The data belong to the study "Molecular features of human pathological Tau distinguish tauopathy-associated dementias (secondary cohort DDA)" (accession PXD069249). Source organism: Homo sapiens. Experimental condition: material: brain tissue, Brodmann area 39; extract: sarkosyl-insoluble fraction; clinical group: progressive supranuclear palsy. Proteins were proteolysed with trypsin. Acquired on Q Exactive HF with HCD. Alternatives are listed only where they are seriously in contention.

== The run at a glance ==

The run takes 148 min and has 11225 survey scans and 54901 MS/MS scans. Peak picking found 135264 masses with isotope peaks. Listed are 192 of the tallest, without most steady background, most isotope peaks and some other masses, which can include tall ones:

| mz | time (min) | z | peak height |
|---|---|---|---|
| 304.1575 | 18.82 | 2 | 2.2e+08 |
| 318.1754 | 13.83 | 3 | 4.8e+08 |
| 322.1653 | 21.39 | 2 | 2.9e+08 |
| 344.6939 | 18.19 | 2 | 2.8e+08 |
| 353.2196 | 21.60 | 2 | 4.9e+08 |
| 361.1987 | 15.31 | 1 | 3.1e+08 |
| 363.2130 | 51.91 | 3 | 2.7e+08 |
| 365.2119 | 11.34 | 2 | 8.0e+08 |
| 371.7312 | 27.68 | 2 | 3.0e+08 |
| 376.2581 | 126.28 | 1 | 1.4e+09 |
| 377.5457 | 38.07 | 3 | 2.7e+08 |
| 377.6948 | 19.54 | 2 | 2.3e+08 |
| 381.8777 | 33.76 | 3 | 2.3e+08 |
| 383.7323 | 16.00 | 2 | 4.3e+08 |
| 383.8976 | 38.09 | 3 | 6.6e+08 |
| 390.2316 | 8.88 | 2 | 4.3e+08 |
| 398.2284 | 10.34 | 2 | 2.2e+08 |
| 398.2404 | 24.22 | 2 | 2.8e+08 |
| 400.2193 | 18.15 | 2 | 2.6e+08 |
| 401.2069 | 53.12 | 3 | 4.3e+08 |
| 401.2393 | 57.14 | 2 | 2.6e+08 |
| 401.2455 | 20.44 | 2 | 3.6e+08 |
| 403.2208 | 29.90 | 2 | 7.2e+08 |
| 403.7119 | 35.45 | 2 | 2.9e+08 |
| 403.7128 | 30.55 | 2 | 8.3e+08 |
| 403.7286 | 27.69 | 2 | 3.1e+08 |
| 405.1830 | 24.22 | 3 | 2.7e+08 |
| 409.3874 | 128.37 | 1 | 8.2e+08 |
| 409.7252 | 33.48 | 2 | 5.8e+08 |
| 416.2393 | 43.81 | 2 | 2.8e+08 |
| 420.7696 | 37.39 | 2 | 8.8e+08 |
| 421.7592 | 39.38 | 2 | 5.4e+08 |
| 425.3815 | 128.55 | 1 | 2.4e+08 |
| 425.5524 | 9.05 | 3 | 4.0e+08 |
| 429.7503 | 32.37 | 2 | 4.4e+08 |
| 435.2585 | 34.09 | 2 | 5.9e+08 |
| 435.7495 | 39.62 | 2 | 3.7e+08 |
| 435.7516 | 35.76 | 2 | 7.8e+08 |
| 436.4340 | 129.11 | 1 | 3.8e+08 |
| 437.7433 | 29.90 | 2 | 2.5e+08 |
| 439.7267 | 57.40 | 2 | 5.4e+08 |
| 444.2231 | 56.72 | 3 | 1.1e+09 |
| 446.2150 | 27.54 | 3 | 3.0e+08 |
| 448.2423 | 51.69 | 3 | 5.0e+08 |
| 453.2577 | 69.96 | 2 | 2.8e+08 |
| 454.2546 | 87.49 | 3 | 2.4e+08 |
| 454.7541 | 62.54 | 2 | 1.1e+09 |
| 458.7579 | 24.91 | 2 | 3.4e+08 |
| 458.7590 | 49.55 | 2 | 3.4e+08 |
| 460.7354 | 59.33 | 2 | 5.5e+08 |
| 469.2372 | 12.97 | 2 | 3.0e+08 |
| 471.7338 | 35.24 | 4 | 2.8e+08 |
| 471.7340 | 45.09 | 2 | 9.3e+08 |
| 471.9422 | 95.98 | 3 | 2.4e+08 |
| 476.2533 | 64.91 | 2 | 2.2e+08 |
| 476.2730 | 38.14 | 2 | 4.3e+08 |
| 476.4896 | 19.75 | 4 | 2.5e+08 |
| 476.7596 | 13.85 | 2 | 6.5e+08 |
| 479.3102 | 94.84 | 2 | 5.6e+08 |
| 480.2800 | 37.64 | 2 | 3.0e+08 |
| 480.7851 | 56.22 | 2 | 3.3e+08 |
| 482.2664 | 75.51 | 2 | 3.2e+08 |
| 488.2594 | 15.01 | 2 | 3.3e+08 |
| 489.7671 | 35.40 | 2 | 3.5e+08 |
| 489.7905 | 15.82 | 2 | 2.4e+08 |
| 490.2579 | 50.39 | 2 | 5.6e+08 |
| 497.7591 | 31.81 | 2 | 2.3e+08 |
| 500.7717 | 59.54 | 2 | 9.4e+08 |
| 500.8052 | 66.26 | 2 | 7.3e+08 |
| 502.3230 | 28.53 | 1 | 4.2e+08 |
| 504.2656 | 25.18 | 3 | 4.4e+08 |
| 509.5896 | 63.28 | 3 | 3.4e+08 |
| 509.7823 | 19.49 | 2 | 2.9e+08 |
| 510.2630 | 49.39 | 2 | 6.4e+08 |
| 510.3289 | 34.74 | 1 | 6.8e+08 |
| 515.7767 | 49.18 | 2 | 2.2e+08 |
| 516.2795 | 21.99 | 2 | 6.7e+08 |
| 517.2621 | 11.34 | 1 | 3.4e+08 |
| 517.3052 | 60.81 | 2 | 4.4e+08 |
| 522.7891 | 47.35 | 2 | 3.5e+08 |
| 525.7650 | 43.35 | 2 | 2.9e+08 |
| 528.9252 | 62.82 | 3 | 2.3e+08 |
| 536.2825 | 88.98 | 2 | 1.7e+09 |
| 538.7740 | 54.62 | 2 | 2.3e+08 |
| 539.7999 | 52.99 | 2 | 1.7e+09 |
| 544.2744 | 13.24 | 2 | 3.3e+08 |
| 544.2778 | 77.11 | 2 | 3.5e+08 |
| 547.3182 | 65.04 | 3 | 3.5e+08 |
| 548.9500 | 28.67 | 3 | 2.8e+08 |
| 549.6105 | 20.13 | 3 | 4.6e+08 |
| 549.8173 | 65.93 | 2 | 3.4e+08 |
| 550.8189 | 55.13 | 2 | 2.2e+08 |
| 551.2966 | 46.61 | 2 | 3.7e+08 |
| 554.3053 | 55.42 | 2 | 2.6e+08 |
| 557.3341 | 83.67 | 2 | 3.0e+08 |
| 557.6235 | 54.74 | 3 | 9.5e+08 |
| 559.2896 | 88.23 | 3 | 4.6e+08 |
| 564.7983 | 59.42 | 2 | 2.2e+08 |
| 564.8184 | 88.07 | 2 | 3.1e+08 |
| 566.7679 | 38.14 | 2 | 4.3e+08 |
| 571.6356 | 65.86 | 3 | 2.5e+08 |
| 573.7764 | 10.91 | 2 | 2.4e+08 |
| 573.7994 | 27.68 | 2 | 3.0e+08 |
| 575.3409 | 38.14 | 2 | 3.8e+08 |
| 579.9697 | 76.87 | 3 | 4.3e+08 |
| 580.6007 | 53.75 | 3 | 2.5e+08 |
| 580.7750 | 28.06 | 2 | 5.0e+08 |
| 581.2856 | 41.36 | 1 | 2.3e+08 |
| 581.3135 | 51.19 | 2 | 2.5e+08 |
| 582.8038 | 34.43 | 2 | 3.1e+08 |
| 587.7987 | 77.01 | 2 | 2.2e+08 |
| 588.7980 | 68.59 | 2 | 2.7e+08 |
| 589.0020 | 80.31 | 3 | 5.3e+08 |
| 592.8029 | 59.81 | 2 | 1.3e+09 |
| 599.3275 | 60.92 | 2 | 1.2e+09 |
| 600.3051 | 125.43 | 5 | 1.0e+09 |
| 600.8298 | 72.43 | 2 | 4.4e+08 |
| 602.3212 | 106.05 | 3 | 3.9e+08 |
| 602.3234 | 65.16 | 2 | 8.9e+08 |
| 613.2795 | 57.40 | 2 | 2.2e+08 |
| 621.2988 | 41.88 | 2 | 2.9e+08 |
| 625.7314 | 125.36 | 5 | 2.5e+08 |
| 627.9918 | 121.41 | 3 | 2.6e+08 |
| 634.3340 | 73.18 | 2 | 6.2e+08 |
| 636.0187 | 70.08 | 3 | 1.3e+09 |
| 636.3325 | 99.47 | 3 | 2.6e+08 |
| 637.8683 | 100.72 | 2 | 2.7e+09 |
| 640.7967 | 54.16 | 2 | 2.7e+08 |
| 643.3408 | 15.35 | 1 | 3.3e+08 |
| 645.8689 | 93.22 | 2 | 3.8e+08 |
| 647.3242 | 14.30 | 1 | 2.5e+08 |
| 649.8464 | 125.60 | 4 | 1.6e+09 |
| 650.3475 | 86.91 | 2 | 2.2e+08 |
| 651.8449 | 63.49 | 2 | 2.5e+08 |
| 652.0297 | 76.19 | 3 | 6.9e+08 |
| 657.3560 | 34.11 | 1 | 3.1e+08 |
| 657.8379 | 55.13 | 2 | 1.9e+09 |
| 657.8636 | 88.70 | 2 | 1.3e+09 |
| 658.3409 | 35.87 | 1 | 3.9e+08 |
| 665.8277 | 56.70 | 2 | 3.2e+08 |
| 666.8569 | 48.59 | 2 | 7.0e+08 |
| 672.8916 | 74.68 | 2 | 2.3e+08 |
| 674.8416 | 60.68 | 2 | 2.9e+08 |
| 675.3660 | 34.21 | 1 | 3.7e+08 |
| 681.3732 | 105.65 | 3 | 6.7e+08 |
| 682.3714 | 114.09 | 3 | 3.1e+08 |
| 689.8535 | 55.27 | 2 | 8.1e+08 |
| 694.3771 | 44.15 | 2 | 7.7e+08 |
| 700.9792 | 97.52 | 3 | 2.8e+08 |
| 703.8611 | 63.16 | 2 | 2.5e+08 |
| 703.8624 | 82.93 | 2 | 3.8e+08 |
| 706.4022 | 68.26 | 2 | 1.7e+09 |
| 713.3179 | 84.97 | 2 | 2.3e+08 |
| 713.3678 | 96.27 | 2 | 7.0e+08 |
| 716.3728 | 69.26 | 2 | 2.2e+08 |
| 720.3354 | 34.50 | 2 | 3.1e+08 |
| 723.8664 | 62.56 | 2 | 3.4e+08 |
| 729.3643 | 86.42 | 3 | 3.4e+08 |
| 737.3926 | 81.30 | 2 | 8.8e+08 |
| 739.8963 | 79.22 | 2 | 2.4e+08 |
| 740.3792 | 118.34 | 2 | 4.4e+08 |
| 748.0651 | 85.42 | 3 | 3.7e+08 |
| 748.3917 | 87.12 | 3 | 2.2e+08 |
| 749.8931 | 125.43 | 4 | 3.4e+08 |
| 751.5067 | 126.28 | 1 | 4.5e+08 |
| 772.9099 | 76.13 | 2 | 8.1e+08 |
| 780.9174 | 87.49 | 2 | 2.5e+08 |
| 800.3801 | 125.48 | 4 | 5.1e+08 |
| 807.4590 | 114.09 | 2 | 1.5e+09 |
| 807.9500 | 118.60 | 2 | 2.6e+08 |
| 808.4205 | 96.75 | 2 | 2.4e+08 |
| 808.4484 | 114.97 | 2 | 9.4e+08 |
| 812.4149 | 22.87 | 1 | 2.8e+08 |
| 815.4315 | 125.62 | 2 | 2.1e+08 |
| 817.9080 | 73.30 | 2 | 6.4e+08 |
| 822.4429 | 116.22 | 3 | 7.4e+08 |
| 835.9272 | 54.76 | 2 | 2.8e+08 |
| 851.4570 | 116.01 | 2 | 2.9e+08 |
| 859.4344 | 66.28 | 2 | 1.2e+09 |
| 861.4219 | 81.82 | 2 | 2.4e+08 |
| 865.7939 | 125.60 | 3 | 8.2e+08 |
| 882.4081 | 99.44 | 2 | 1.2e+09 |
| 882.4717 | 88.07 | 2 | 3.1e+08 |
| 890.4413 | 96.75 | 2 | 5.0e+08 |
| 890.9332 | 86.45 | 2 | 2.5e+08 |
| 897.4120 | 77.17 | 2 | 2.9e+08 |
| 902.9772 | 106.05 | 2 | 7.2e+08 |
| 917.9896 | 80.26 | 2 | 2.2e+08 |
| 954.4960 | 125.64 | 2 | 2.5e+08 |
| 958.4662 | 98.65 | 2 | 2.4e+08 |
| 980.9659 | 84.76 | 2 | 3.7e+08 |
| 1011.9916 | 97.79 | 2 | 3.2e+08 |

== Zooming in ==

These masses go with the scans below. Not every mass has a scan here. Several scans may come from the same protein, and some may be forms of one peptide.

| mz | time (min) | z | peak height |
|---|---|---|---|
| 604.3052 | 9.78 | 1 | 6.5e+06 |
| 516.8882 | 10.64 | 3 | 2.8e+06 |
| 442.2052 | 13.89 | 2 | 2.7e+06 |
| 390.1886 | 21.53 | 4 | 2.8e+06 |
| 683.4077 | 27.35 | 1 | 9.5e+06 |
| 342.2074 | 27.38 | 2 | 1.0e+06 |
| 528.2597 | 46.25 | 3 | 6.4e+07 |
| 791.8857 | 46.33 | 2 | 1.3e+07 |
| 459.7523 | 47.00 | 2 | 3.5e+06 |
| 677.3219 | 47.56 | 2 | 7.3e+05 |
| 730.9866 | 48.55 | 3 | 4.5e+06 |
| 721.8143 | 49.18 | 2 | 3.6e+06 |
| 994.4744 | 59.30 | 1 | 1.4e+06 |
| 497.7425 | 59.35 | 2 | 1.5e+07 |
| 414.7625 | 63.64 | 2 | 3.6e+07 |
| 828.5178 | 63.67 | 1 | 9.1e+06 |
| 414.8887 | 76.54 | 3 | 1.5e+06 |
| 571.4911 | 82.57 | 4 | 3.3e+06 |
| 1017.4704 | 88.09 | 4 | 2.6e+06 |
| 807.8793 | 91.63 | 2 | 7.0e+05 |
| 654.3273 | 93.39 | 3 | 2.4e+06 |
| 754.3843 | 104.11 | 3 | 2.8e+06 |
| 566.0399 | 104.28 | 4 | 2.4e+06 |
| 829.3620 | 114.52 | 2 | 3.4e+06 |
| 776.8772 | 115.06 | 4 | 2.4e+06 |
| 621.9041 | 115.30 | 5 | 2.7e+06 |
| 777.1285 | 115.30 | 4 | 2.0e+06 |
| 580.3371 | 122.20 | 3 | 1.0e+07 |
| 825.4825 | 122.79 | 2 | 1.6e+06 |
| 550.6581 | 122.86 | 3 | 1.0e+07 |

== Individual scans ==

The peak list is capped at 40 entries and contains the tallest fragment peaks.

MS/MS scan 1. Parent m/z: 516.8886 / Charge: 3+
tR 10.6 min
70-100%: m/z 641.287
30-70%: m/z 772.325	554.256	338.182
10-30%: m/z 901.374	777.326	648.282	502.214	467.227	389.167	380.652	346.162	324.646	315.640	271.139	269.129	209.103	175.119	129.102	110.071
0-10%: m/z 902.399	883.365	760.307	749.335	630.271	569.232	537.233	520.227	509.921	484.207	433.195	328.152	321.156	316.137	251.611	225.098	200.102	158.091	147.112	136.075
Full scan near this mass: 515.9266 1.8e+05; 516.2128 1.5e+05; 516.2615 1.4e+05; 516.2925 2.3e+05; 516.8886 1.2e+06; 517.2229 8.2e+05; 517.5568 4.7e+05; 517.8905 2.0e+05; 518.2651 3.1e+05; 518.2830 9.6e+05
Labelled peaks:
175.119,y1+
338.182,y2+
467.227,y3+
554.256,y4+
641.287,y5+
772.325,y6+
901.374,y7+
209.103,b2+
346.162,b3+
433.195,b4+
520.227,b5+
648.282,b6+
324.646,b6++
777.326,b7+
389.167,b7++
158.091,y1-NH3+
321.156,y2-NH3+
537.233,y4-NH3+
883.365,y7-H2O+
328.152,b3-H2O+
502.214,b5-H2O+
251.611,b5-H2O++
630.271,b6-H2O+
315.640,b6-H2O++
316.137,b6-NH3++
760.307,b7-NH3+
380.652,b7-NH3++
749.335,a7+
225.098,internal HS
110.071,immonium H
136.075,immonium Y
First choice: AHHSSQEMSSEYR (prob. 99%)

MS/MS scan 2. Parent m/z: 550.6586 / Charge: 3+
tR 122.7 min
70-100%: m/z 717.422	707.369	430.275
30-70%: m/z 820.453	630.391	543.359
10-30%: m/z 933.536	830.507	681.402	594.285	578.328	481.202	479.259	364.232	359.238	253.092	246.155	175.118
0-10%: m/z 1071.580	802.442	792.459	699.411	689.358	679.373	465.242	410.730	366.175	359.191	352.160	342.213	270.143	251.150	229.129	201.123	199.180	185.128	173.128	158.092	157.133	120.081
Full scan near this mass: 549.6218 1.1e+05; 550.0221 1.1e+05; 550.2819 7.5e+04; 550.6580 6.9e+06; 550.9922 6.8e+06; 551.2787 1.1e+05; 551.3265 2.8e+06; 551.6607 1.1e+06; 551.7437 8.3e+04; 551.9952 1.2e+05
Labelled peaks:
175.118,y1+
246.155,y2+
359.238,y3+
430.275,y4+
543.359,y5+
630.391,y6+
717.422,y7+
830.507,y8+
364.232,b3+
479.259,b4+
578.328,b5+
707.369,b6+
820.453,b7+
410.730,b7++
933.536,b8+
158.092,y1-NH3+
229.129,y2-NH3+
342.213,y3-NH3+
699.411,y7-H2O+
689.358,b6-H2O+
802.442,b7-H2O+
199.180,a2+
679.373,a6+
792.459,a7+
157.133,internal LA-CO
173.128,internal LS-CO
185.128,internal LA
201.123,internal LS
251.150,internal LH
253.092,internal HD
352.160,internal HDV
359.191,internal SSLA
366.175,internal LHD
465.242,internal LHDV
481.202,internal HDVE
First choice: ILHDVELLSSLALAR (prob. 99%)

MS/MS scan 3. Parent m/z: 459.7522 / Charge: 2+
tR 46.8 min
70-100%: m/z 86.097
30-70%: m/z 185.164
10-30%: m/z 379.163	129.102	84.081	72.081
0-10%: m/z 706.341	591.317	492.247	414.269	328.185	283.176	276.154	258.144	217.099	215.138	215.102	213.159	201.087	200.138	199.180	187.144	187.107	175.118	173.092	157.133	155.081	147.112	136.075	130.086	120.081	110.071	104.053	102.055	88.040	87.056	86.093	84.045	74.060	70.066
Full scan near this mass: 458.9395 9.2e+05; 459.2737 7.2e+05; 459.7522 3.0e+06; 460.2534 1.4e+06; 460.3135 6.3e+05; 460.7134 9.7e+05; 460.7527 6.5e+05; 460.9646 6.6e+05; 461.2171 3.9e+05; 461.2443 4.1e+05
Labelled peaks:
147.112,y1+
276.154,y2+
379.163,y3+
492.247,y4+
591.317,y5+
706.341,y6+
213.159,b2+
328.185,b3+
129.102,y1-H2O+
130.086,y1-NH3+
258.144,y2-H2O+
185.164,a2+
187.107,internal VD-CO
215.102,internal VD
217.099,internal IC
72.081,immonium V
84.045,immonium E-H2O
84.081,immonium K-NH3
86.097,immonium L/I
88.040,immonium D
102.055,immonium E
First choice: LVDVICEK (prob. 99%)

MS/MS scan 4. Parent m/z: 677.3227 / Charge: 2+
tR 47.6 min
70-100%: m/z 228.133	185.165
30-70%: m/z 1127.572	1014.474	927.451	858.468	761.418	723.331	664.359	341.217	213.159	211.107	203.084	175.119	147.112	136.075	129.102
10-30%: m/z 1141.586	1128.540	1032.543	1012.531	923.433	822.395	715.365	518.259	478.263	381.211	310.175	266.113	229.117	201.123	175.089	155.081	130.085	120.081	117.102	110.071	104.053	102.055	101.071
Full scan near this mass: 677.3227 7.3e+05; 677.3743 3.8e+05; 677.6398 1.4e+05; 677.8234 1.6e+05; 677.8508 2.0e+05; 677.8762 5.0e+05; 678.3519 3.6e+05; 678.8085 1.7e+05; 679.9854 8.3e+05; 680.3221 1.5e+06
Labelled peaks:
147.112,y1+
723.331,y7+
822.395,y8+
203.084,b2+
129.102,y1-H2O+
130.085,y1-NH3+
175.089,a2+
102.055,immonium E
104.053,immonium M
First choice: VCVETVESGAMTK (prob. 90%)
Apparently also in the isolation window: VQISPDSGGLPER, 2+, precursor 677.85. Ions: y1+ 175.119, b2+ 228.133, b3+ 341.217, y7+ 715.365, y9+ 927.451, y10+ 1014.474

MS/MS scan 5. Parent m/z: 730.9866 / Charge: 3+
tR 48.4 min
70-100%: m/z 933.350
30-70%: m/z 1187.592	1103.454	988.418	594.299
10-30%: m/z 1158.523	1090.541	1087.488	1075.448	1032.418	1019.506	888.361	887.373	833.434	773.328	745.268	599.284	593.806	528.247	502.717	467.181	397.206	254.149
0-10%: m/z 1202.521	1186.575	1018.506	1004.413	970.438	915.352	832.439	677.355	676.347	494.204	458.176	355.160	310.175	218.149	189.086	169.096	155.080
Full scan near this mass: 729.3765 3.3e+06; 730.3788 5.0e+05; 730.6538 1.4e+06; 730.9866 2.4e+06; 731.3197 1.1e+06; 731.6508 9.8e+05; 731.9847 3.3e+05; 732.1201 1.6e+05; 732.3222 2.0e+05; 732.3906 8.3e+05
Labelled peaks:
988.418,y8+
1087.488,y9+
1103.454,b10+
1202.521,b11+
970.438,y17-H2O++
First choice: CEMPSPELCLVCEM[+15.9949]SSLFR as its M+1 isotope (prob. 60%); something unlisted (prob. 40%)

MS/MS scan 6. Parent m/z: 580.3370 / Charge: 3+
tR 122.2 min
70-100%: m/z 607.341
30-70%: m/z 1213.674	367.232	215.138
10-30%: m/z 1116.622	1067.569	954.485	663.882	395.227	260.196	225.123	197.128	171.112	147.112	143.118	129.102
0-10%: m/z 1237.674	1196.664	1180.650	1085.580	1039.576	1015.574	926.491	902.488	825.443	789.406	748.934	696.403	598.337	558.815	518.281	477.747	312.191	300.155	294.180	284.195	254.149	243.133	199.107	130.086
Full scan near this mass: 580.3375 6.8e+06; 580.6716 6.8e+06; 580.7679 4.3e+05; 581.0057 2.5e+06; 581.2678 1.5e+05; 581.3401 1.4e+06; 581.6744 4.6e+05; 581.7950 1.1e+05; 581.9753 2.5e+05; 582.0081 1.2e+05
Labelled peaks:
147.112,y1+
260.196,y2+
518.281,y4+
789.406,y6+
902.488,y7+
1015.574,y8+
1116.622,y9+
558.815,y9++
1213.674,y10+
607.341,y10++
663.882,y11++
748.934,y13++
243.133,b2+
300.155,b3+
129.102,y1-H2O+
130.086,y1-NH3+
598.337,y10-H2O++
225.123,b2-H2O+
395.227,b4-H2O+
215.138,a2+
143.118,internal LG-CO
171.112,internal LG
199.107,internal PT
284.195,internal LGI
294.180,internal IPT-H2O
312.191,internal IPT
696.403,internal PTIIRD
First choice: ELGIIPTIIRDEELK (prob. 99%)

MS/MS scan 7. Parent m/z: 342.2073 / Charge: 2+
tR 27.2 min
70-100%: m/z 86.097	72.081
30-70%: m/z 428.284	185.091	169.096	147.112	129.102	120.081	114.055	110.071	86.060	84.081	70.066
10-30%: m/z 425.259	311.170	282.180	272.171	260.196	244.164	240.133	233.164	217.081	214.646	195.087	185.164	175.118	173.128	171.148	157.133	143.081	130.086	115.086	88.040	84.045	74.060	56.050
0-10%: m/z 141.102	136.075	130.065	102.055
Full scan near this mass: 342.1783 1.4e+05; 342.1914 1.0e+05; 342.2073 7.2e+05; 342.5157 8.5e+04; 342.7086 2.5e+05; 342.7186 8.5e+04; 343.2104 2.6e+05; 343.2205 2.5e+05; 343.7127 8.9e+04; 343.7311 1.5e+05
Labelled peaks:
147.112,y1+
260.196,y2+
428.284,y4+
214.646,y4++
114.055,b1+
185.091,b2+
129.102,y1-H2O+
130.086,y1-NH3+
86.060,a1+
115.086,internal AA-CO
141.102,internal AP-CO
143.081,internal AA
169.096,internal AP
240.133,internal AAP
282.180,internal PAL
311.170,internal AAPA
70.066,immonium P
84.081,immonium K-NH3
86.097,immonium L/I
First choice: [+42.0106]-AAAPALK (prob. 99%)

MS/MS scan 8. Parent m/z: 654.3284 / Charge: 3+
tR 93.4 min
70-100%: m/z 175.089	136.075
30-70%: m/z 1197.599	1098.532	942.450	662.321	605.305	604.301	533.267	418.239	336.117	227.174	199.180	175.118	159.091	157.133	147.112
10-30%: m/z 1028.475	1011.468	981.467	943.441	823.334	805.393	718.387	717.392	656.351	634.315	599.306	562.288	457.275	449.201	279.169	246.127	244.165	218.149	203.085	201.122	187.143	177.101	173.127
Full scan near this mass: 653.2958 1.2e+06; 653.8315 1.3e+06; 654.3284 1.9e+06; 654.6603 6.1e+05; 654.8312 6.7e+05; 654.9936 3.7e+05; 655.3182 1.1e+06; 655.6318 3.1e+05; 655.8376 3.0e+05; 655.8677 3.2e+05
Labelled peaks:
147.112,y1+
218.149,y2+
805.393,y7+
942.450,y8+
1098.532,y10+
1197.599,y11+
599.306,y11++
203.085,b2+
201.122,y2-NH3+
175.089,a2+
336.117,internal GDY
449.201,internal GDYL
136.075,immonium Y
First choice: AMGDYLIVGVHTDEEIAK (prob. 90%)

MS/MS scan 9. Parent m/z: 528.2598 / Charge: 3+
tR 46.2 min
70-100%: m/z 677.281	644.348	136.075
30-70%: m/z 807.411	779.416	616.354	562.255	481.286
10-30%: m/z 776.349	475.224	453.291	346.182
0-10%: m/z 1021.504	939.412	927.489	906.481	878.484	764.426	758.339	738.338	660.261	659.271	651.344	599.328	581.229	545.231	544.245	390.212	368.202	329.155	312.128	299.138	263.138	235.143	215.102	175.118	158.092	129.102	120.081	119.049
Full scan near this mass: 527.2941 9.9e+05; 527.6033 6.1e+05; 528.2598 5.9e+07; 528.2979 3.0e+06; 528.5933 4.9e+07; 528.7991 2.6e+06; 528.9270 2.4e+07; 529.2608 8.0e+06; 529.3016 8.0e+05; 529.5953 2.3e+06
Labelled peaks:
175.118,y1+
346.182,y3+
475.224,y4+
562.255,y5+
677.281,y6+
776.349,y7+
939.412,y8+
368.202,b4+
481.286,b5+
644.348,b6+
807.411,b7+
906.481,b8+
1021.504,b9+
158.092,y1-NH3+
329.155,y3-NH3+
544.245,y5-H2O+
545.231,y5-NH3+
659.271,y6-H2O+
660.261,y6-NH3+
758.339,y7-H2O+
453.291,a5+
616.354,a6+
779.416,a7+
878.484,a8+
215.102,internal VD
235.143,internal YV-CO
263.138,internal YV
136.075,immonium Y
First choice: RGPGLYYVDSEGNR (prob. 99%)

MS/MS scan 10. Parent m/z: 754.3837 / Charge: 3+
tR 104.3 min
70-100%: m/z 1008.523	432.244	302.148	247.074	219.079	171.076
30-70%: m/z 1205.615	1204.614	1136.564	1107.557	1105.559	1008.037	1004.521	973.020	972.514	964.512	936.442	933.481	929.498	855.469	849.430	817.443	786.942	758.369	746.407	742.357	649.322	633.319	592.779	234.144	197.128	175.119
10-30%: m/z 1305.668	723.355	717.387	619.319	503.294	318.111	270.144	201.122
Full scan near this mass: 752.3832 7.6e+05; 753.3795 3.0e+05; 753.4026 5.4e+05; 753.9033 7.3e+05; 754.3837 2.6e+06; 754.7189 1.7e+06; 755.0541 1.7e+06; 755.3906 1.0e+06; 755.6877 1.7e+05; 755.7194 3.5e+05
Labelled peaks:
234.144,y2+
432.244,y4+
633.319,y6+
746.407,y7+
817.443,y8+
964.512,y9+
786.942,y14++
855.469,y15++
972.514,y17++
1008.037,y18++
247.074,b2+
318.111,b3+
592.779,b10++
649.322,b11++
758.369,b13++
849.430,b15-H2O++
219.079,a2+
201.122,internal LS
973.020,y17++ 13C
First choice: DMASFHERPIIFALSNPTSK (prob. 99%)

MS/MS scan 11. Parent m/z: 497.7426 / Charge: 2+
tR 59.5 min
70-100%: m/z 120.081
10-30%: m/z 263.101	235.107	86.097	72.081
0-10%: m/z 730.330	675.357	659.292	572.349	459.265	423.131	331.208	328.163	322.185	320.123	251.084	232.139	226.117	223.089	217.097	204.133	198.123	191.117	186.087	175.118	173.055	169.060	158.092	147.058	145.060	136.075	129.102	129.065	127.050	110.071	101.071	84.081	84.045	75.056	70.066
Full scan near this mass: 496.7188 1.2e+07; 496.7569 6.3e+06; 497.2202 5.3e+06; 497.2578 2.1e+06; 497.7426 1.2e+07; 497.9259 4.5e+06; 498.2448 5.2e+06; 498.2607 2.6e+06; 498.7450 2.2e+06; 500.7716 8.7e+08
Labelled peaks:
175.118,y1+
232.139,y2+
331.208,y3+
459.265,y4+
572.349,y5+
675.357,y6+
173.055,b2+
320.123,b3+
423.131,b4+
158.092,y1-NH3+
145.060,a2+
223.089,internal FC-CO
235.107,internal DF-CO
251.084,internal FC
263.101,internal DF
72.081,immonium V
84.045,immonium Q-NH3
86.097,immonium L/I
101.071,immonium Q
120.081,immonium F
First choice: GDFCIQVGR (prob. 99%)

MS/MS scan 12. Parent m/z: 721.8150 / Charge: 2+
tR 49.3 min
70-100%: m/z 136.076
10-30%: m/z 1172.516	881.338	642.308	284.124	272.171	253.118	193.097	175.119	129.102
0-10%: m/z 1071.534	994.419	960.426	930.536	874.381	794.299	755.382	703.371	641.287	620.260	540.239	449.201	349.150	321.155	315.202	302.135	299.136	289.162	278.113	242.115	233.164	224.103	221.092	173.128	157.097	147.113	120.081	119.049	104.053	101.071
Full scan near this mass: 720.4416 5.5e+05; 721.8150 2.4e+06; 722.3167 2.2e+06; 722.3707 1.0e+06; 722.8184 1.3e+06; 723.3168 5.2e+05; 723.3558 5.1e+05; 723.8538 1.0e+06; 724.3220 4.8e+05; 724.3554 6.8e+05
Labelled peaks: nothing assigned
First choice: unidentified

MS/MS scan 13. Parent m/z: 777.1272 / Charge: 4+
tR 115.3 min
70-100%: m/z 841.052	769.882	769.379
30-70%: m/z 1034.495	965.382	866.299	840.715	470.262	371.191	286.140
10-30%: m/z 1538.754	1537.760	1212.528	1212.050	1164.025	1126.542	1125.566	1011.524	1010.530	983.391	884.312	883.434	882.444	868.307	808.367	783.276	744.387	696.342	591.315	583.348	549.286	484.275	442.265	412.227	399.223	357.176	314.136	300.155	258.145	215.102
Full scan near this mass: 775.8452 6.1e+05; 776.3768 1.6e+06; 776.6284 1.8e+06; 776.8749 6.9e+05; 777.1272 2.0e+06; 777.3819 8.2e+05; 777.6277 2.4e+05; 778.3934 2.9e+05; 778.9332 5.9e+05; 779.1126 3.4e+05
Labelled peaks:
412.227,y3+
549.286,y4+
882.444,y6+
1010.530,y7+
1125.566,y8+
1537.760,y12+
769.379,y12++
399.223,b4+
470.262,b5+
583.348,b6+
258.145,y2-NH3+
442.265,a5+
286.140,internal VDA
300.155,internal DAL
314.136,internal PTD
769.882,y12++ 13C
1538.754,y12+ 13C
First choice: AIVDALPPPCESACTVPTDVDKWFHHQK as its M+1 isotope (prob. 90%)

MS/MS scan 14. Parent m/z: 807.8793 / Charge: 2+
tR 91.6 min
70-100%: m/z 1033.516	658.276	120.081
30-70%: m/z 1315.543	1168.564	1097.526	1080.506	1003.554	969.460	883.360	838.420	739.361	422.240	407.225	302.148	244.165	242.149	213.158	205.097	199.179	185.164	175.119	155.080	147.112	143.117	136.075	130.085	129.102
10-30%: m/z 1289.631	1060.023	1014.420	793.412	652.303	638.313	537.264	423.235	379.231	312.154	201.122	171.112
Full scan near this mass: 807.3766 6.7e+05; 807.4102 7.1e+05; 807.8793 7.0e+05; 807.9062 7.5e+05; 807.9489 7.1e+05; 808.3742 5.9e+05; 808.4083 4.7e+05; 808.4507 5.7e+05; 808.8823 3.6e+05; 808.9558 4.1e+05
Labelled peaks:
147.112,y1+
244.165,y2+
407.225,y3+
1033.516,y9+
129.102,y1-H2O+
130.085,y1-NH3+
205.097,a2+
312.154,internal PVD
120.081,immonium F
136.075,immonium Y
First choice: MTSNFPVDLSDYPK as its M+1 isotope (prob. 75%); something unlisted (prob. 25%)
Apparently also in the isolation window: FGIQAQMVTTDFQK, 2+, precursor 807.41. Ions: y3+ 422.240, y4+ 537.264, y5+ 638.313, y6+ 739.361, y9+ 1097.526, y10+ 1168.564

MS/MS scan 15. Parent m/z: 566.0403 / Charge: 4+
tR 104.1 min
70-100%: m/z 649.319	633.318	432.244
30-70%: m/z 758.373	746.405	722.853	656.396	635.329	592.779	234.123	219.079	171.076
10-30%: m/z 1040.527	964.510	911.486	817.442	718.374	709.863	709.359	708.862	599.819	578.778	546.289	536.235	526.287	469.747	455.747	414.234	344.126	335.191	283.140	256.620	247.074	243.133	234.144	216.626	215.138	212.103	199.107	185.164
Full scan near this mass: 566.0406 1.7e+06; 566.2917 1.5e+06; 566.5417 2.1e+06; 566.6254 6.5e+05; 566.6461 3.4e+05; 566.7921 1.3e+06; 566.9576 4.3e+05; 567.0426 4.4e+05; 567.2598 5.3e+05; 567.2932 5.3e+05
The same neutral mass as scan 10, at another charge and at about the same time. The peaks in common include that scan's b11++, b13++, y2+, y4+, y6+, y7+, y8+ and y9+.
Labelled peaks:
234.144,y2+
335.191,y3+
432.244,y4+
216.626,y4++
546.289,y5+
633.318,y6+
746.405,y7+
817.442,y8+
964.510,y9+
247.074,b2+
536.235,b9++
592.779,b10++
649.319,b11++
722.853,b12++
758.373,b13++
414.234,y4-H2O+
219.079,a2+
199.107,internal PT
212.103,internal NP
First choice: DMASFHERPIIFALSNPTSK (prob. 99%)

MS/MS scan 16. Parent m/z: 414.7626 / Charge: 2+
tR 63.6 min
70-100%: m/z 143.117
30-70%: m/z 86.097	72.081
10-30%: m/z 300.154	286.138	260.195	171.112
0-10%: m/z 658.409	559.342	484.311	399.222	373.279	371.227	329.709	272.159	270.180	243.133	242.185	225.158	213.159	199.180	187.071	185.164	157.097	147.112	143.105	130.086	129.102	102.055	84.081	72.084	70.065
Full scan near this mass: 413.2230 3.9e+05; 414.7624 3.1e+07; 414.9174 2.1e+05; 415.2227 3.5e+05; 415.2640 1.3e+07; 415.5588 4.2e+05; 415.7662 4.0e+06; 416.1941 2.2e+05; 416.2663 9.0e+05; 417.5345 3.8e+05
Labelled peaks:
147.112,y1+
260.195,y2+
373.279,y3+
559.342,y5+
658.409,y6+
329.709,y6++
171.112,b2+
270.180,b3+
129.102,y1-H2O+
130.086,y1-NH3+
484.311,y4-H2O+
143.117,a2+
242.185,a3+
157.097,internal VG
185.164,internal LV-CO
187.071,internal GE
213.159,internal LV
243.133,internal EI
286.138,internal VGE
300.154,internal GEI
399.222,internal LVGE
72.081,immonium V
84.081,immonium K-NH3
86.097,immonium L/I
102.055,immonium E
First choice: GLVGEIIK (prob. 99%)

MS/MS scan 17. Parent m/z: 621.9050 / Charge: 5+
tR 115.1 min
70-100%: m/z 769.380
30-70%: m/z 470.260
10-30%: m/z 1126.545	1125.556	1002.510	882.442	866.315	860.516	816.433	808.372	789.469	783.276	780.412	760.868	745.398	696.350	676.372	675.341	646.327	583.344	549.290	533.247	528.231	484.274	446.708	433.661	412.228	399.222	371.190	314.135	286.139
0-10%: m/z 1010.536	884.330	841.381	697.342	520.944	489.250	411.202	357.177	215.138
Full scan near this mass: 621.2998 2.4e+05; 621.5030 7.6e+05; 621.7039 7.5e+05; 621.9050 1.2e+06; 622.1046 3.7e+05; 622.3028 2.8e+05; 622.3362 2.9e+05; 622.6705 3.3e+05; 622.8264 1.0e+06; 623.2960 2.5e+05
Labelled peaks:
412.228,y3+
549.290,y4+
696.350,y5+
882.442,y6+
1010.536,y7+
1125.556,y8+
769.380,y12++
841.381,y22+++
399.222,b4+
470.260,b5+
583.344,b6+
760.868,y12-NH3++
286.139,internal VDA
314.135,internal PTD
528.231,internal PTDVD
First choice: AIVDALPPPCESACTVPTDVDKWFHHQK as its M+1 isotope (prob. 90%)

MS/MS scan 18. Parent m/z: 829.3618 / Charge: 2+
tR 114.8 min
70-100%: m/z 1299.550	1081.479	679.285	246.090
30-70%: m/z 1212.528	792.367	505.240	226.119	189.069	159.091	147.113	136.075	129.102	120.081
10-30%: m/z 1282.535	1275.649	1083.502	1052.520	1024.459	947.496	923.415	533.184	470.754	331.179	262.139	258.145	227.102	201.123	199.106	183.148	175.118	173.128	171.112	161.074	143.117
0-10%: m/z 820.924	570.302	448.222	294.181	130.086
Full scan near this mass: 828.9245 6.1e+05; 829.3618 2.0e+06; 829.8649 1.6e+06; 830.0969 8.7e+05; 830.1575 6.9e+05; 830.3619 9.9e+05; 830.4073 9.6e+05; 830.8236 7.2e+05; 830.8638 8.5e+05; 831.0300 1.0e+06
Labelled peaks:
147.113,y1+
262.139,y2+
448.222,y3+
505.240,y4+
679.285,y5+
792.367,y6+
923.415,y7+
1024.459,y8+
1081.479,y9+
1212.528,y10+
1299.550,y11+
189.069,b2+
246.090,b3+
129.102,y1-H2O+
130.086,y1-NH3+
1282.535,y11-NH3+
161.074,a2+
143.117,internal GL-CO
171.112,internal GL
173.128,internal LS-CO
201.123,internal LS
258.145,internal GLS
533.184,internal C[+71.0371]GWD
159.091,immonium W
First choice: GMGLSMGTMIC[+71.0371]GWDK (prob. 90%)

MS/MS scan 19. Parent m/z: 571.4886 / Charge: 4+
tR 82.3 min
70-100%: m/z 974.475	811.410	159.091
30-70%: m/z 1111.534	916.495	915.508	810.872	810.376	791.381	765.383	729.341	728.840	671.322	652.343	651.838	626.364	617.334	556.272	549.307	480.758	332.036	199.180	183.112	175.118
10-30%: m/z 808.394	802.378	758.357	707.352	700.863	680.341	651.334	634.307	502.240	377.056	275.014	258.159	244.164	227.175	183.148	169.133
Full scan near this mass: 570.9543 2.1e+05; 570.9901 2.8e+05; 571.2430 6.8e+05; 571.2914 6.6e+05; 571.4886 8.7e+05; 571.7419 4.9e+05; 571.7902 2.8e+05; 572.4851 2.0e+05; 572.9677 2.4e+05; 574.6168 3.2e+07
Labelled peaks:
175.118,y1+
617.334,y5+
811.410,y7+
974.475,y8+
1111.534,y9+
556.272,y9++
671.322,y11++
728.840,y12++
810.376,y13++
258.159,a2+
159.091,immonium W
729.341,y12++ 13C
810.872,y13++ 13C
First choice: VWCDGCYDMVHYGHSNQLR (prob. 90%)

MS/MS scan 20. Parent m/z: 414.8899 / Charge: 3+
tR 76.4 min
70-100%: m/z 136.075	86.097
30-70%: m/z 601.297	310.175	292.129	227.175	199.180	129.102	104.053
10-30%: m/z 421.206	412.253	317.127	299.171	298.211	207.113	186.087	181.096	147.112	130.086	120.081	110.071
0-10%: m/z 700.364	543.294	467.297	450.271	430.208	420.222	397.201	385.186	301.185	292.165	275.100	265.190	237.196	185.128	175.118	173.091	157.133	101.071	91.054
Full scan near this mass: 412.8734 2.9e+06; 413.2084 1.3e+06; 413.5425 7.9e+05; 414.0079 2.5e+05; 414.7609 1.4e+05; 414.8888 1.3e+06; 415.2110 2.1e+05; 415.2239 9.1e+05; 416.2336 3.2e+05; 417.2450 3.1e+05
Labelled peaks:
147.112,y1+
310.175,y2+
601.297,y4+
700.364,y5+
227.175,b2+
298.211,b3+
412.253,b4+
543.294,b5+
129.102,y1-H2O+
130.086,y1-NH3+
292.165,y2-H2O+
420.222,y3-H2O+
421.206,y3-NH3+
199.180,a2+
157.133,internal LA-CO
185.128,internal LA
186.087,internal AN
292.129,internal YQ
299.171,internal LAN
317.127,internal ANM
430.208,internal LANM
86.097,immonium L/I
101.071,immonium Q
104.053,immonium M
136.075,immonium Y
First choice: LLANMVYQYK (prob. 99%)

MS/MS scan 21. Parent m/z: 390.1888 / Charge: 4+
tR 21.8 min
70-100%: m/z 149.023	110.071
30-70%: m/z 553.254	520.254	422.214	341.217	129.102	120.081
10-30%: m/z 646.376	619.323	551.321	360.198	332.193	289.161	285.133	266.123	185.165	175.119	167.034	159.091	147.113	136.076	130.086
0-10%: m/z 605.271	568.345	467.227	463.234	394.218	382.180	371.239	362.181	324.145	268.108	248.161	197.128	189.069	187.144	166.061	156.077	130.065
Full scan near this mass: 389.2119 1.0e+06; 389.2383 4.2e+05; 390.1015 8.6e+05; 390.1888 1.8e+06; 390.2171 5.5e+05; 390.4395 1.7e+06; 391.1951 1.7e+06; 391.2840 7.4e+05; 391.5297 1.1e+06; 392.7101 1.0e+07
Labelled peaks:
147.113,y1+
285.133,b2+
129.102,y1-H2O+
130.086,y1-NH3+
467.227,y4-NH3+
110.071,immonium H
120.081,immonium F
159.091,immonium W
First choice: FHTEVHWHEAHK (prob. 60%); something unlisted (prob. 40%)

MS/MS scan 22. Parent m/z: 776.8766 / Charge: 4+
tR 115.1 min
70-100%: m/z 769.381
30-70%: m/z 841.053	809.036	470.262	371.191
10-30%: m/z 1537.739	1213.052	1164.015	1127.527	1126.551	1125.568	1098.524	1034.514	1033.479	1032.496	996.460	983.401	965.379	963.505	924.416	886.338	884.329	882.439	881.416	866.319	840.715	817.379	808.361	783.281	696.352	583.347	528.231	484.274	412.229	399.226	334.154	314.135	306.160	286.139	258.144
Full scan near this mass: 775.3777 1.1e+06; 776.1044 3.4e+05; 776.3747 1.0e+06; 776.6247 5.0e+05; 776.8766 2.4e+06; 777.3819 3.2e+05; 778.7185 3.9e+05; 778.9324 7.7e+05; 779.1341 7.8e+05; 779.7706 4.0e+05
Labelled peaks:
412.229,y3+
696.352,y5+
882.439,y6+
1125.568,y8+
1537.739,y12+
769.381,y12++
1213.052,y21++
809.036,y21+++
399.226,b4+
470.262,b5+
583.347,b6+
258.144,y2-NH3+
286.139,internal VDA
314.135,internal PTD
528.231,internal PTDVD
First choice: AIVDALPPPCESACTVPTDVDKWFHHQK (prob. 90%)

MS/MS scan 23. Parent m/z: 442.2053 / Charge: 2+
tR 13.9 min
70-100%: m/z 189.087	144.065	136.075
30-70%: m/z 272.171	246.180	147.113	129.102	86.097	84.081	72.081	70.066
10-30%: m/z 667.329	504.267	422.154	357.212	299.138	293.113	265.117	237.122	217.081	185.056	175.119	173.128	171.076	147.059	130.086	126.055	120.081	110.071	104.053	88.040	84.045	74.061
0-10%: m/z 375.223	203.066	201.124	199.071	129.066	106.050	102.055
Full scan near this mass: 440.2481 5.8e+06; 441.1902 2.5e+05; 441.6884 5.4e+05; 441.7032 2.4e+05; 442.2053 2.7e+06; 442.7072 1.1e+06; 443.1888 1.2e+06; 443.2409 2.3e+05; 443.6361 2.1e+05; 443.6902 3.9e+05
Labelled peaks:
147.113,y1+
246.180,y2+
375.223,y3+
504.267,y4+
667.329,y5+
217.081,b2+
129.102,y1-H2O+
130.086,y1-NH3+
357.212,y3-H2O+
199.071,b2-H2O+
88.040,a1+
189.087,a2+
237.122,internal TY-CO
265.117,internal TY
293.113,internal YE
422.154,internal YEE
72.081,immonium V
74.061,immonium T
84.045,immonium E-H2O
84.081,immonium K-NH3
102.055,immonium E
136.075,immonium Y
First choice: DTYEEVK (prob. 99%)

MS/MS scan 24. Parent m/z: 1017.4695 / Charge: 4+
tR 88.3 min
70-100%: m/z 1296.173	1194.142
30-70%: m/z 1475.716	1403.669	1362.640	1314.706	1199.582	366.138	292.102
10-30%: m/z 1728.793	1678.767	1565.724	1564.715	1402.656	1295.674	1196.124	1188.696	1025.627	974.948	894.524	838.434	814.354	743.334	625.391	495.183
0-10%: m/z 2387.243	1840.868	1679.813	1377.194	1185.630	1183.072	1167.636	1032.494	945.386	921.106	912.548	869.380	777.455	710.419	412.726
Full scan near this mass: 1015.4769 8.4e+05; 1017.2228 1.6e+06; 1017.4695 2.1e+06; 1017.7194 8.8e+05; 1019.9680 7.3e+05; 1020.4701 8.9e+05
Labelled peaks: nothing assigned
First choice: none found

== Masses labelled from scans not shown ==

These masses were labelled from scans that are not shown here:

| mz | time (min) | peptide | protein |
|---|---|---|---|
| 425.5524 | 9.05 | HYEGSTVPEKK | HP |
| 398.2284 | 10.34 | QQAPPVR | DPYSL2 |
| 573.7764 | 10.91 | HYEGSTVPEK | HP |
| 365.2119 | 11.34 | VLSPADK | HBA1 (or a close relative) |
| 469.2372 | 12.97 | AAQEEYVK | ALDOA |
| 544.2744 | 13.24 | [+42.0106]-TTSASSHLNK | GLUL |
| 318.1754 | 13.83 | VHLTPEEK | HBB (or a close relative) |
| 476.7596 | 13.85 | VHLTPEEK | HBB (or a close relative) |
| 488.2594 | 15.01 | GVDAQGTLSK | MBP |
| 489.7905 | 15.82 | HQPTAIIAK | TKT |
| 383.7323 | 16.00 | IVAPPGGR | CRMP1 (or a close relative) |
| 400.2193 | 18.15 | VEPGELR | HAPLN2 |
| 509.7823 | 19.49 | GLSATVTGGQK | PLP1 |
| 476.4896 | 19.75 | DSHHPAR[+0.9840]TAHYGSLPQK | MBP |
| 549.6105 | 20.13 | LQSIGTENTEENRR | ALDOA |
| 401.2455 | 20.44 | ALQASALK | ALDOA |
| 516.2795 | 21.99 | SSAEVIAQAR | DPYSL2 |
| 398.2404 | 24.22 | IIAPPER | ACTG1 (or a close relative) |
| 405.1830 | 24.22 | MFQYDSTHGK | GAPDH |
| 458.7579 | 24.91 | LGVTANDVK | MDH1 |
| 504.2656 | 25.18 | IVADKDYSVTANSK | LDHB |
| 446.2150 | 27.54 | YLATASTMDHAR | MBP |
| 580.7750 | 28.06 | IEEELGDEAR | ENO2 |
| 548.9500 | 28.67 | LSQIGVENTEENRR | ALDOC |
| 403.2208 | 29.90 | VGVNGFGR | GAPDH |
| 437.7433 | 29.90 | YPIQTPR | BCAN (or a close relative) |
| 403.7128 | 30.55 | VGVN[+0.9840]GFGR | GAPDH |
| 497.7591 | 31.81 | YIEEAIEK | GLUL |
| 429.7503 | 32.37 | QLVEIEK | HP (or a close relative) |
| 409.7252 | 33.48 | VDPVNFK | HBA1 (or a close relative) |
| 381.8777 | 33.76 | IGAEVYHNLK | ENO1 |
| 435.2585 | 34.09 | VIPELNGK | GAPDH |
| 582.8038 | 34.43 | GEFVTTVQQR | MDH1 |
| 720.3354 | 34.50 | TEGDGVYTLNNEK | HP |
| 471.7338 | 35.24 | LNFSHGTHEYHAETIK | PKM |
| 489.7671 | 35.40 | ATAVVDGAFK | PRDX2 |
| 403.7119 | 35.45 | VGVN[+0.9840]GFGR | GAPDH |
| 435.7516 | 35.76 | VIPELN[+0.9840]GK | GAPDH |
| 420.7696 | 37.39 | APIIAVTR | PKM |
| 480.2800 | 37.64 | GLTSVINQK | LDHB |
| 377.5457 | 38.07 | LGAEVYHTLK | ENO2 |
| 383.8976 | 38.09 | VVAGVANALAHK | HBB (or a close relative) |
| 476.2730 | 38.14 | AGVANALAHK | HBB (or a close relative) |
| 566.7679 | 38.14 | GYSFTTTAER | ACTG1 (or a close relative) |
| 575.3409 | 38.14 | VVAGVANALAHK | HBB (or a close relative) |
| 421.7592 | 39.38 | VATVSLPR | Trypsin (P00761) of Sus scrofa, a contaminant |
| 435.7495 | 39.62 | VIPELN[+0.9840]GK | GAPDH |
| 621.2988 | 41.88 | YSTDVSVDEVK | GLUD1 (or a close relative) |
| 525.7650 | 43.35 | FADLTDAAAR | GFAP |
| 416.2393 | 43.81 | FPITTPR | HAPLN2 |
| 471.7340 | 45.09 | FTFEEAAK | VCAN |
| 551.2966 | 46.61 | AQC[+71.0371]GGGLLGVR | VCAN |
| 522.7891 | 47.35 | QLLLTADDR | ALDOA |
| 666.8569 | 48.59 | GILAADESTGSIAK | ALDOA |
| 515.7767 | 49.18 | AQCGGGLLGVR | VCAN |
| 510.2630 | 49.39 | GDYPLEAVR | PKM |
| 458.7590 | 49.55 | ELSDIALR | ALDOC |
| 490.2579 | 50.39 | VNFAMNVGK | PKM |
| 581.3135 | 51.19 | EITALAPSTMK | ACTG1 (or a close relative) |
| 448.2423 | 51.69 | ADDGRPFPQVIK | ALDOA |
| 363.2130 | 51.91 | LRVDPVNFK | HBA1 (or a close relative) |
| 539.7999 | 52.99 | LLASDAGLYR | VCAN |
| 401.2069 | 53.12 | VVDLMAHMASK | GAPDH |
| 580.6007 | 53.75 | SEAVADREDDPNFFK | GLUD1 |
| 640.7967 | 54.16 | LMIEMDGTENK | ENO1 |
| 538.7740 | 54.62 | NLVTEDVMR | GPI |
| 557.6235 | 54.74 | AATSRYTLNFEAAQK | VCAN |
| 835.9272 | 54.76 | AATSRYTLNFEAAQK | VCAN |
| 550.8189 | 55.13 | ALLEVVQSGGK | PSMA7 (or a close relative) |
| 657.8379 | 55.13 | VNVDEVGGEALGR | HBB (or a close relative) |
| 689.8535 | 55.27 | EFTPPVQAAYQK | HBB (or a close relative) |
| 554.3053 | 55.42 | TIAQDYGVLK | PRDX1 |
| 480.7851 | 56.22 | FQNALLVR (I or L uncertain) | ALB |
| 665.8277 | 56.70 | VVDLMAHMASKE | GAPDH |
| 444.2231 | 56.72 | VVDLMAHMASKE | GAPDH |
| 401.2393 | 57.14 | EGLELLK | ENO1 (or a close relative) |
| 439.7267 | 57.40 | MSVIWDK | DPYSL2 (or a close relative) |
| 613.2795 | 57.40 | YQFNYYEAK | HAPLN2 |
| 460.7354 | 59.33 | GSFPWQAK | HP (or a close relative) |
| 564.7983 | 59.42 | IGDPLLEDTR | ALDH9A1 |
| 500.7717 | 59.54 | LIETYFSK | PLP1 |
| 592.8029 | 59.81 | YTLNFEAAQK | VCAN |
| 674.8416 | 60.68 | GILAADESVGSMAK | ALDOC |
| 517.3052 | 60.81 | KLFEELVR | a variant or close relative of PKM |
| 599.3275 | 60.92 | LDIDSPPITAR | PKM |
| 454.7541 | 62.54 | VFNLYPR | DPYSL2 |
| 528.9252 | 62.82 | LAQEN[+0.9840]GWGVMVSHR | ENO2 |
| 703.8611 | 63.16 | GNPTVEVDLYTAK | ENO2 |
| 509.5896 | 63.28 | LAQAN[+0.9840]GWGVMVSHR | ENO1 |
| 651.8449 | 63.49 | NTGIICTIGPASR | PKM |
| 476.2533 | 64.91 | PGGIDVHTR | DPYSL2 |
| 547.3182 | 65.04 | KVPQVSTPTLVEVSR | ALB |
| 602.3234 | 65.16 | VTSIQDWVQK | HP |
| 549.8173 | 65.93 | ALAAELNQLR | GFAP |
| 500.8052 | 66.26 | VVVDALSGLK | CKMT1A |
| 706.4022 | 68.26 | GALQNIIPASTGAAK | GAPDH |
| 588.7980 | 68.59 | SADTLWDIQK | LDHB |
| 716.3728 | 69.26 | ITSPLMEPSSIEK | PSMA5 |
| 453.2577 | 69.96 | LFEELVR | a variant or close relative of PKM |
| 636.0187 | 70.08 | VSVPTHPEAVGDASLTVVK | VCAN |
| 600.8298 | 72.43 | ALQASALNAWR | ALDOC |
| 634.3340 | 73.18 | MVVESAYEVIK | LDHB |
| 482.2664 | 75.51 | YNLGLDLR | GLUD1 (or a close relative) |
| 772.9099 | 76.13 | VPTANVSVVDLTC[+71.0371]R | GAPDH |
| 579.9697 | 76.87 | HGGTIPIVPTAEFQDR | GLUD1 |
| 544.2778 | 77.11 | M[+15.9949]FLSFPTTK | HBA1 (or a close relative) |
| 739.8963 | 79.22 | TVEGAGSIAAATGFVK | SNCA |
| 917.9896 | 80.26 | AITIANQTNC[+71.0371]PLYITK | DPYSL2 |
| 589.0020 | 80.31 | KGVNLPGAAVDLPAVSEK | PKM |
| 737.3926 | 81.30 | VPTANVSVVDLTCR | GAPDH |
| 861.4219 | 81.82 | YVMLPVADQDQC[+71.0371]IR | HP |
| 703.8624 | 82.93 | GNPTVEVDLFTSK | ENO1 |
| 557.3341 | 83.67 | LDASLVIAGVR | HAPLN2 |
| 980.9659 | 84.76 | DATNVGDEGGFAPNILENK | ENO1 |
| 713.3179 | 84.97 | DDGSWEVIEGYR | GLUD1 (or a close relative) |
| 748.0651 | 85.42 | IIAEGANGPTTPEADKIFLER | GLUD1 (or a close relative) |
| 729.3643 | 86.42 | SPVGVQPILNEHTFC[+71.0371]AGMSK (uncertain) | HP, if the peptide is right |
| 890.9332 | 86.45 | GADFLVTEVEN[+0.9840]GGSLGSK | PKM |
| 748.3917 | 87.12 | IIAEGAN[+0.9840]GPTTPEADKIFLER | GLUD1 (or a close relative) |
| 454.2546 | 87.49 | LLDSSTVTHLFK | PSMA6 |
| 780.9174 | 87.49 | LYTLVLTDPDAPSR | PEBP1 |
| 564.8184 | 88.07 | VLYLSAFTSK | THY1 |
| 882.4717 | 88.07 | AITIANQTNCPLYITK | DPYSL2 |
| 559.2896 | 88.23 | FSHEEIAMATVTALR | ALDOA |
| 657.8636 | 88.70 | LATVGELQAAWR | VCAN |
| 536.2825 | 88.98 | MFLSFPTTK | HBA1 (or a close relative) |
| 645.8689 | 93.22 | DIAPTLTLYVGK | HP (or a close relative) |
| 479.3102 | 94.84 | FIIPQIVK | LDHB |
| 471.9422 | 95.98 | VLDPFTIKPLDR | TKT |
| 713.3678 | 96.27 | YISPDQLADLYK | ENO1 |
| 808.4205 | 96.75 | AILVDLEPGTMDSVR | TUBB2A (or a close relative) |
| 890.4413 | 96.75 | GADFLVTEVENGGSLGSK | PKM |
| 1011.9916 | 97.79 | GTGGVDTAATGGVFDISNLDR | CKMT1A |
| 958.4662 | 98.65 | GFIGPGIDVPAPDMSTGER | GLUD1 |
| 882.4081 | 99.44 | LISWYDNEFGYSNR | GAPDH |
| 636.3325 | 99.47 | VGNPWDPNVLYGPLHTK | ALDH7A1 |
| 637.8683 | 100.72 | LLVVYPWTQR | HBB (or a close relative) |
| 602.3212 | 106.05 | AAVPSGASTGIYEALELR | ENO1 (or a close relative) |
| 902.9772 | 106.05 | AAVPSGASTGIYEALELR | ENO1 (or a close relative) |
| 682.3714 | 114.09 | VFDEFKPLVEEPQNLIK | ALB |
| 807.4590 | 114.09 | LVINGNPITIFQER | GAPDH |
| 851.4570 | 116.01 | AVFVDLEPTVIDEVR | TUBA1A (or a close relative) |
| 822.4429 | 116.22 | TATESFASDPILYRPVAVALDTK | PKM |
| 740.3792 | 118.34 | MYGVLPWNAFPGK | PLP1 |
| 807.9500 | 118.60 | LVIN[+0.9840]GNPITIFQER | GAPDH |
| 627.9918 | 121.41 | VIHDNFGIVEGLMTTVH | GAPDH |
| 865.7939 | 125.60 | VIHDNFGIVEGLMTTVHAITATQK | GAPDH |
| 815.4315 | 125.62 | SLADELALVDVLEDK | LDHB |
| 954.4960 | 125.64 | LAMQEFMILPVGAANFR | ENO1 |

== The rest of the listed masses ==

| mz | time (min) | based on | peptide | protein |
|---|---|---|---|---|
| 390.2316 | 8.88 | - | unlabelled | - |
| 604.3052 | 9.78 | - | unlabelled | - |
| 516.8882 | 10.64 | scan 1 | AHHSSQEMSSEYR | PCYT2 |
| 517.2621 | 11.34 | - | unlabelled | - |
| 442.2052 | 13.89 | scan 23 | DTYEEVK | PCYT2 |
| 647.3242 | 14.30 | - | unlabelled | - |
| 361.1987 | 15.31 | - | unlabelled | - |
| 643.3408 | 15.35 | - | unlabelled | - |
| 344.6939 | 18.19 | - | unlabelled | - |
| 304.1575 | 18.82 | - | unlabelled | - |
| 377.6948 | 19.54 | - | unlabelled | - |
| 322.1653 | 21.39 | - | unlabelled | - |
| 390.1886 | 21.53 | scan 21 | FHTEVHWHEAHK (uncertain) | MAN2C1, if the peptide is right |
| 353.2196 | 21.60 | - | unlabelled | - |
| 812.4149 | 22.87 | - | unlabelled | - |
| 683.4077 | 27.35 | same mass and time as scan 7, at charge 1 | [+42.0106]-AAAPALK | MAN2C1 |
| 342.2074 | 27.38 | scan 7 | [+42.0106]-AAAPALK | MAN2C1 |
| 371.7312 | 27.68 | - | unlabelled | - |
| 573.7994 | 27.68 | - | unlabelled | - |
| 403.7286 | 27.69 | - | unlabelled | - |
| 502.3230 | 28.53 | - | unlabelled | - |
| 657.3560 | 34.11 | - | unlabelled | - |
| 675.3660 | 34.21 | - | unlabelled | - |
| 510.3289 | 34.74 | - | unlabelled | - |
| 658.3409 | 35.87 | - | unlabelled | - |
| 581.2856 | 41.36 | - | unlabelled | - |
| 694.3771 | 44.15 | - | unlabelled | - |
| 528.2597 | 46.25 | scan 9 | RGPGLYYVDSEGNR | PSMB5 |
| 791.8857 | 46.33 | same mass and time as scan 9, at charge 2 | RGPGLYYVDSEGNR | PSMB5 |
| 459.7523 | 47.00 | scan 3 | LVDVICEK | RAB3A (or a close relative) |
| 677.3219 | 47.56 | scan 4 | VCVETVESGAMTK | IDH2 |
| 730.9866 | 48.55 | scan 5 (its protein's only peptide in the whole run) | CEMPSPELCLVCEM[+15.9949]SSLFR as its M+1 isotope (uncertain) | USP27X, if the peptide is right (rests on one peptide) |
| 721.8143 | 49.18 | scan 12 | unlabelled | - |
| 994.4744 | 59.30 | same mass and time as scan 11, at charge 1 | GDFCIQVGR | NME2 (or a close relative) |
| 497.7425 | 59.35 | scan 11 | GDFCIQVGR | NME2 (or a close relative) |
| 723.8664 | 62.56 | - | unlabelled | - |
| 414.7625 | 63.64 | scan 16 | GLVGEIIK | NME2 (or a close relative) |
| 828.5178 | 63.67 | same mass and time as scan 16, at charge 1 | GLVGEIIK | NME2 (or a close relative) |
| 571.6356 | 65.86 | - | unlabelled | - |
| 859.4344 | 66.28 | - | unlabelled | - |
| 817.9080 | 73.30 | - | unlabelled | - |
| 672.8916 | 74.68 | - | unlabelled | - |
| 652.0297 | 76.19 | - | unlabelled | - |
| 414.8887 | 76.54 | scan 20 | LLANMVYQYK | PSMB5 |
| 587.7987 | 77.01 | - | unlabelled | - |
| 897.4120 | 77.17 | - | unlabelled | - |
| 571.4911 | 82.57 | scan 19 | VWCDGCYDMVHYGHSNQLR | PCYT2 |
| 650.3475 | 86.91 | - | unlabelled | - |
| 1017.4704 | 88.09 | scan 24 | unlabelled | - |
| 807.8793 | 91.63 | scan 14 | MTSNFPVDLSDYPK as its M+1 isotope (uncertain) | - |
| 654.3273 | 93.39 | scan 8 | AMGDYLIVGVHTDEEIAK | PCYT2 |
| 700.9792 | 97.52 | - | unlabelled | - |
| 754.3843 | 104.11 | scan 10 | DMASFHERPIIFALSNPTSK | ME3 |
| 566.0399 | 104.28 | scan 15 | DMASFHERPIIFALSNPTSK | ME3 |
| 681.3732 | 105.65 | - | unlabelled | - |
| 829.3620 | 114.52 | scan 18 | GMGLSMGTMIC[+71.0371]GWDK | PSMB5 |
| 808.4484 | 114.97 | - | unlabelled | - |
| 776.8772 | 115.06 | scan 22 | AIVDALPPPCESACTVPTDVDKWFHHQK | PPA1 |
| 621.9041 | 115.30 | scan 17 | AIVDALPPPCESACTVPTDVDKWFHHQK as its M+1 isotope | PPA1 |
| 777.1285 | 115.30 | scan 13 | AIVDALPPPCESACTVPTDVDKWFHHQK as its M+1 isotope | PPA1 |
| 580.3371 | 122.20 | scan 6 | ELGIIPTIIRDEELK | NPEPL1 |
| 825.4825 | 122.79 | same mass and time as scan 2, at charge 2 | ILHDVELLSSLALAR | MAN2C1 |
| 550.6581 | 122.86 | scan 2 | ILHDVELLSSLALAR | MAN2C1 |
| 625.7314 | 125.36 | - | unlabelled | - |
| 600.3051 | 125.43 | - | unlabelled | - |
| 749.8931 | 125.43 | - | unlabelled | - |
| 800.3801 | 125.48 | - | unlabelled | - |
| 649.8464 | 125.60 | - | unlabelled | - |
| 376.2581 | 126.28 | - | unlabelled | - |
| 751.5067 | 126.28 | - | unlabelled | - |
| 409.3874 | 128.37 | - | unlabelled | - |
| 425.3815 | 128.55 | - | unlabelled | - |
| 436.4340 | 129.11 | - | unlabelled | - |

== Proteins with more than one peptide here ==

- Scans 1, 8, 19 and 23: 4 peptides of Ethanolamine-phosphate cytidylyltransferase (PCYT2, Q99447). These scans cover residues 25-43, 47-64, 124-130 and 159-171 of its 389 residues.
- Scans 2 and 7: 2 peptides of Alpha-mannosidase 2C1 (MAN2C1, Q9NTJ4). These scans cover residues 2-8 and 539-553 of its 1040 residues. Scan 21 may belong here too.
- Scans 9, 18 and 20: 3 peptides of Proteasome subunit beta type-5 (PSMB5, P28074). These scans cover residues 141-179 of its 263 residues.
- Scans 11 and 16: 2 peptides of Isoform 3 of Nucleoside diphosphate kinase B (NME2, P22392-2). These scans cover residues 19-26 and 106-114 of its 267 residues. Each could also come from a close relative.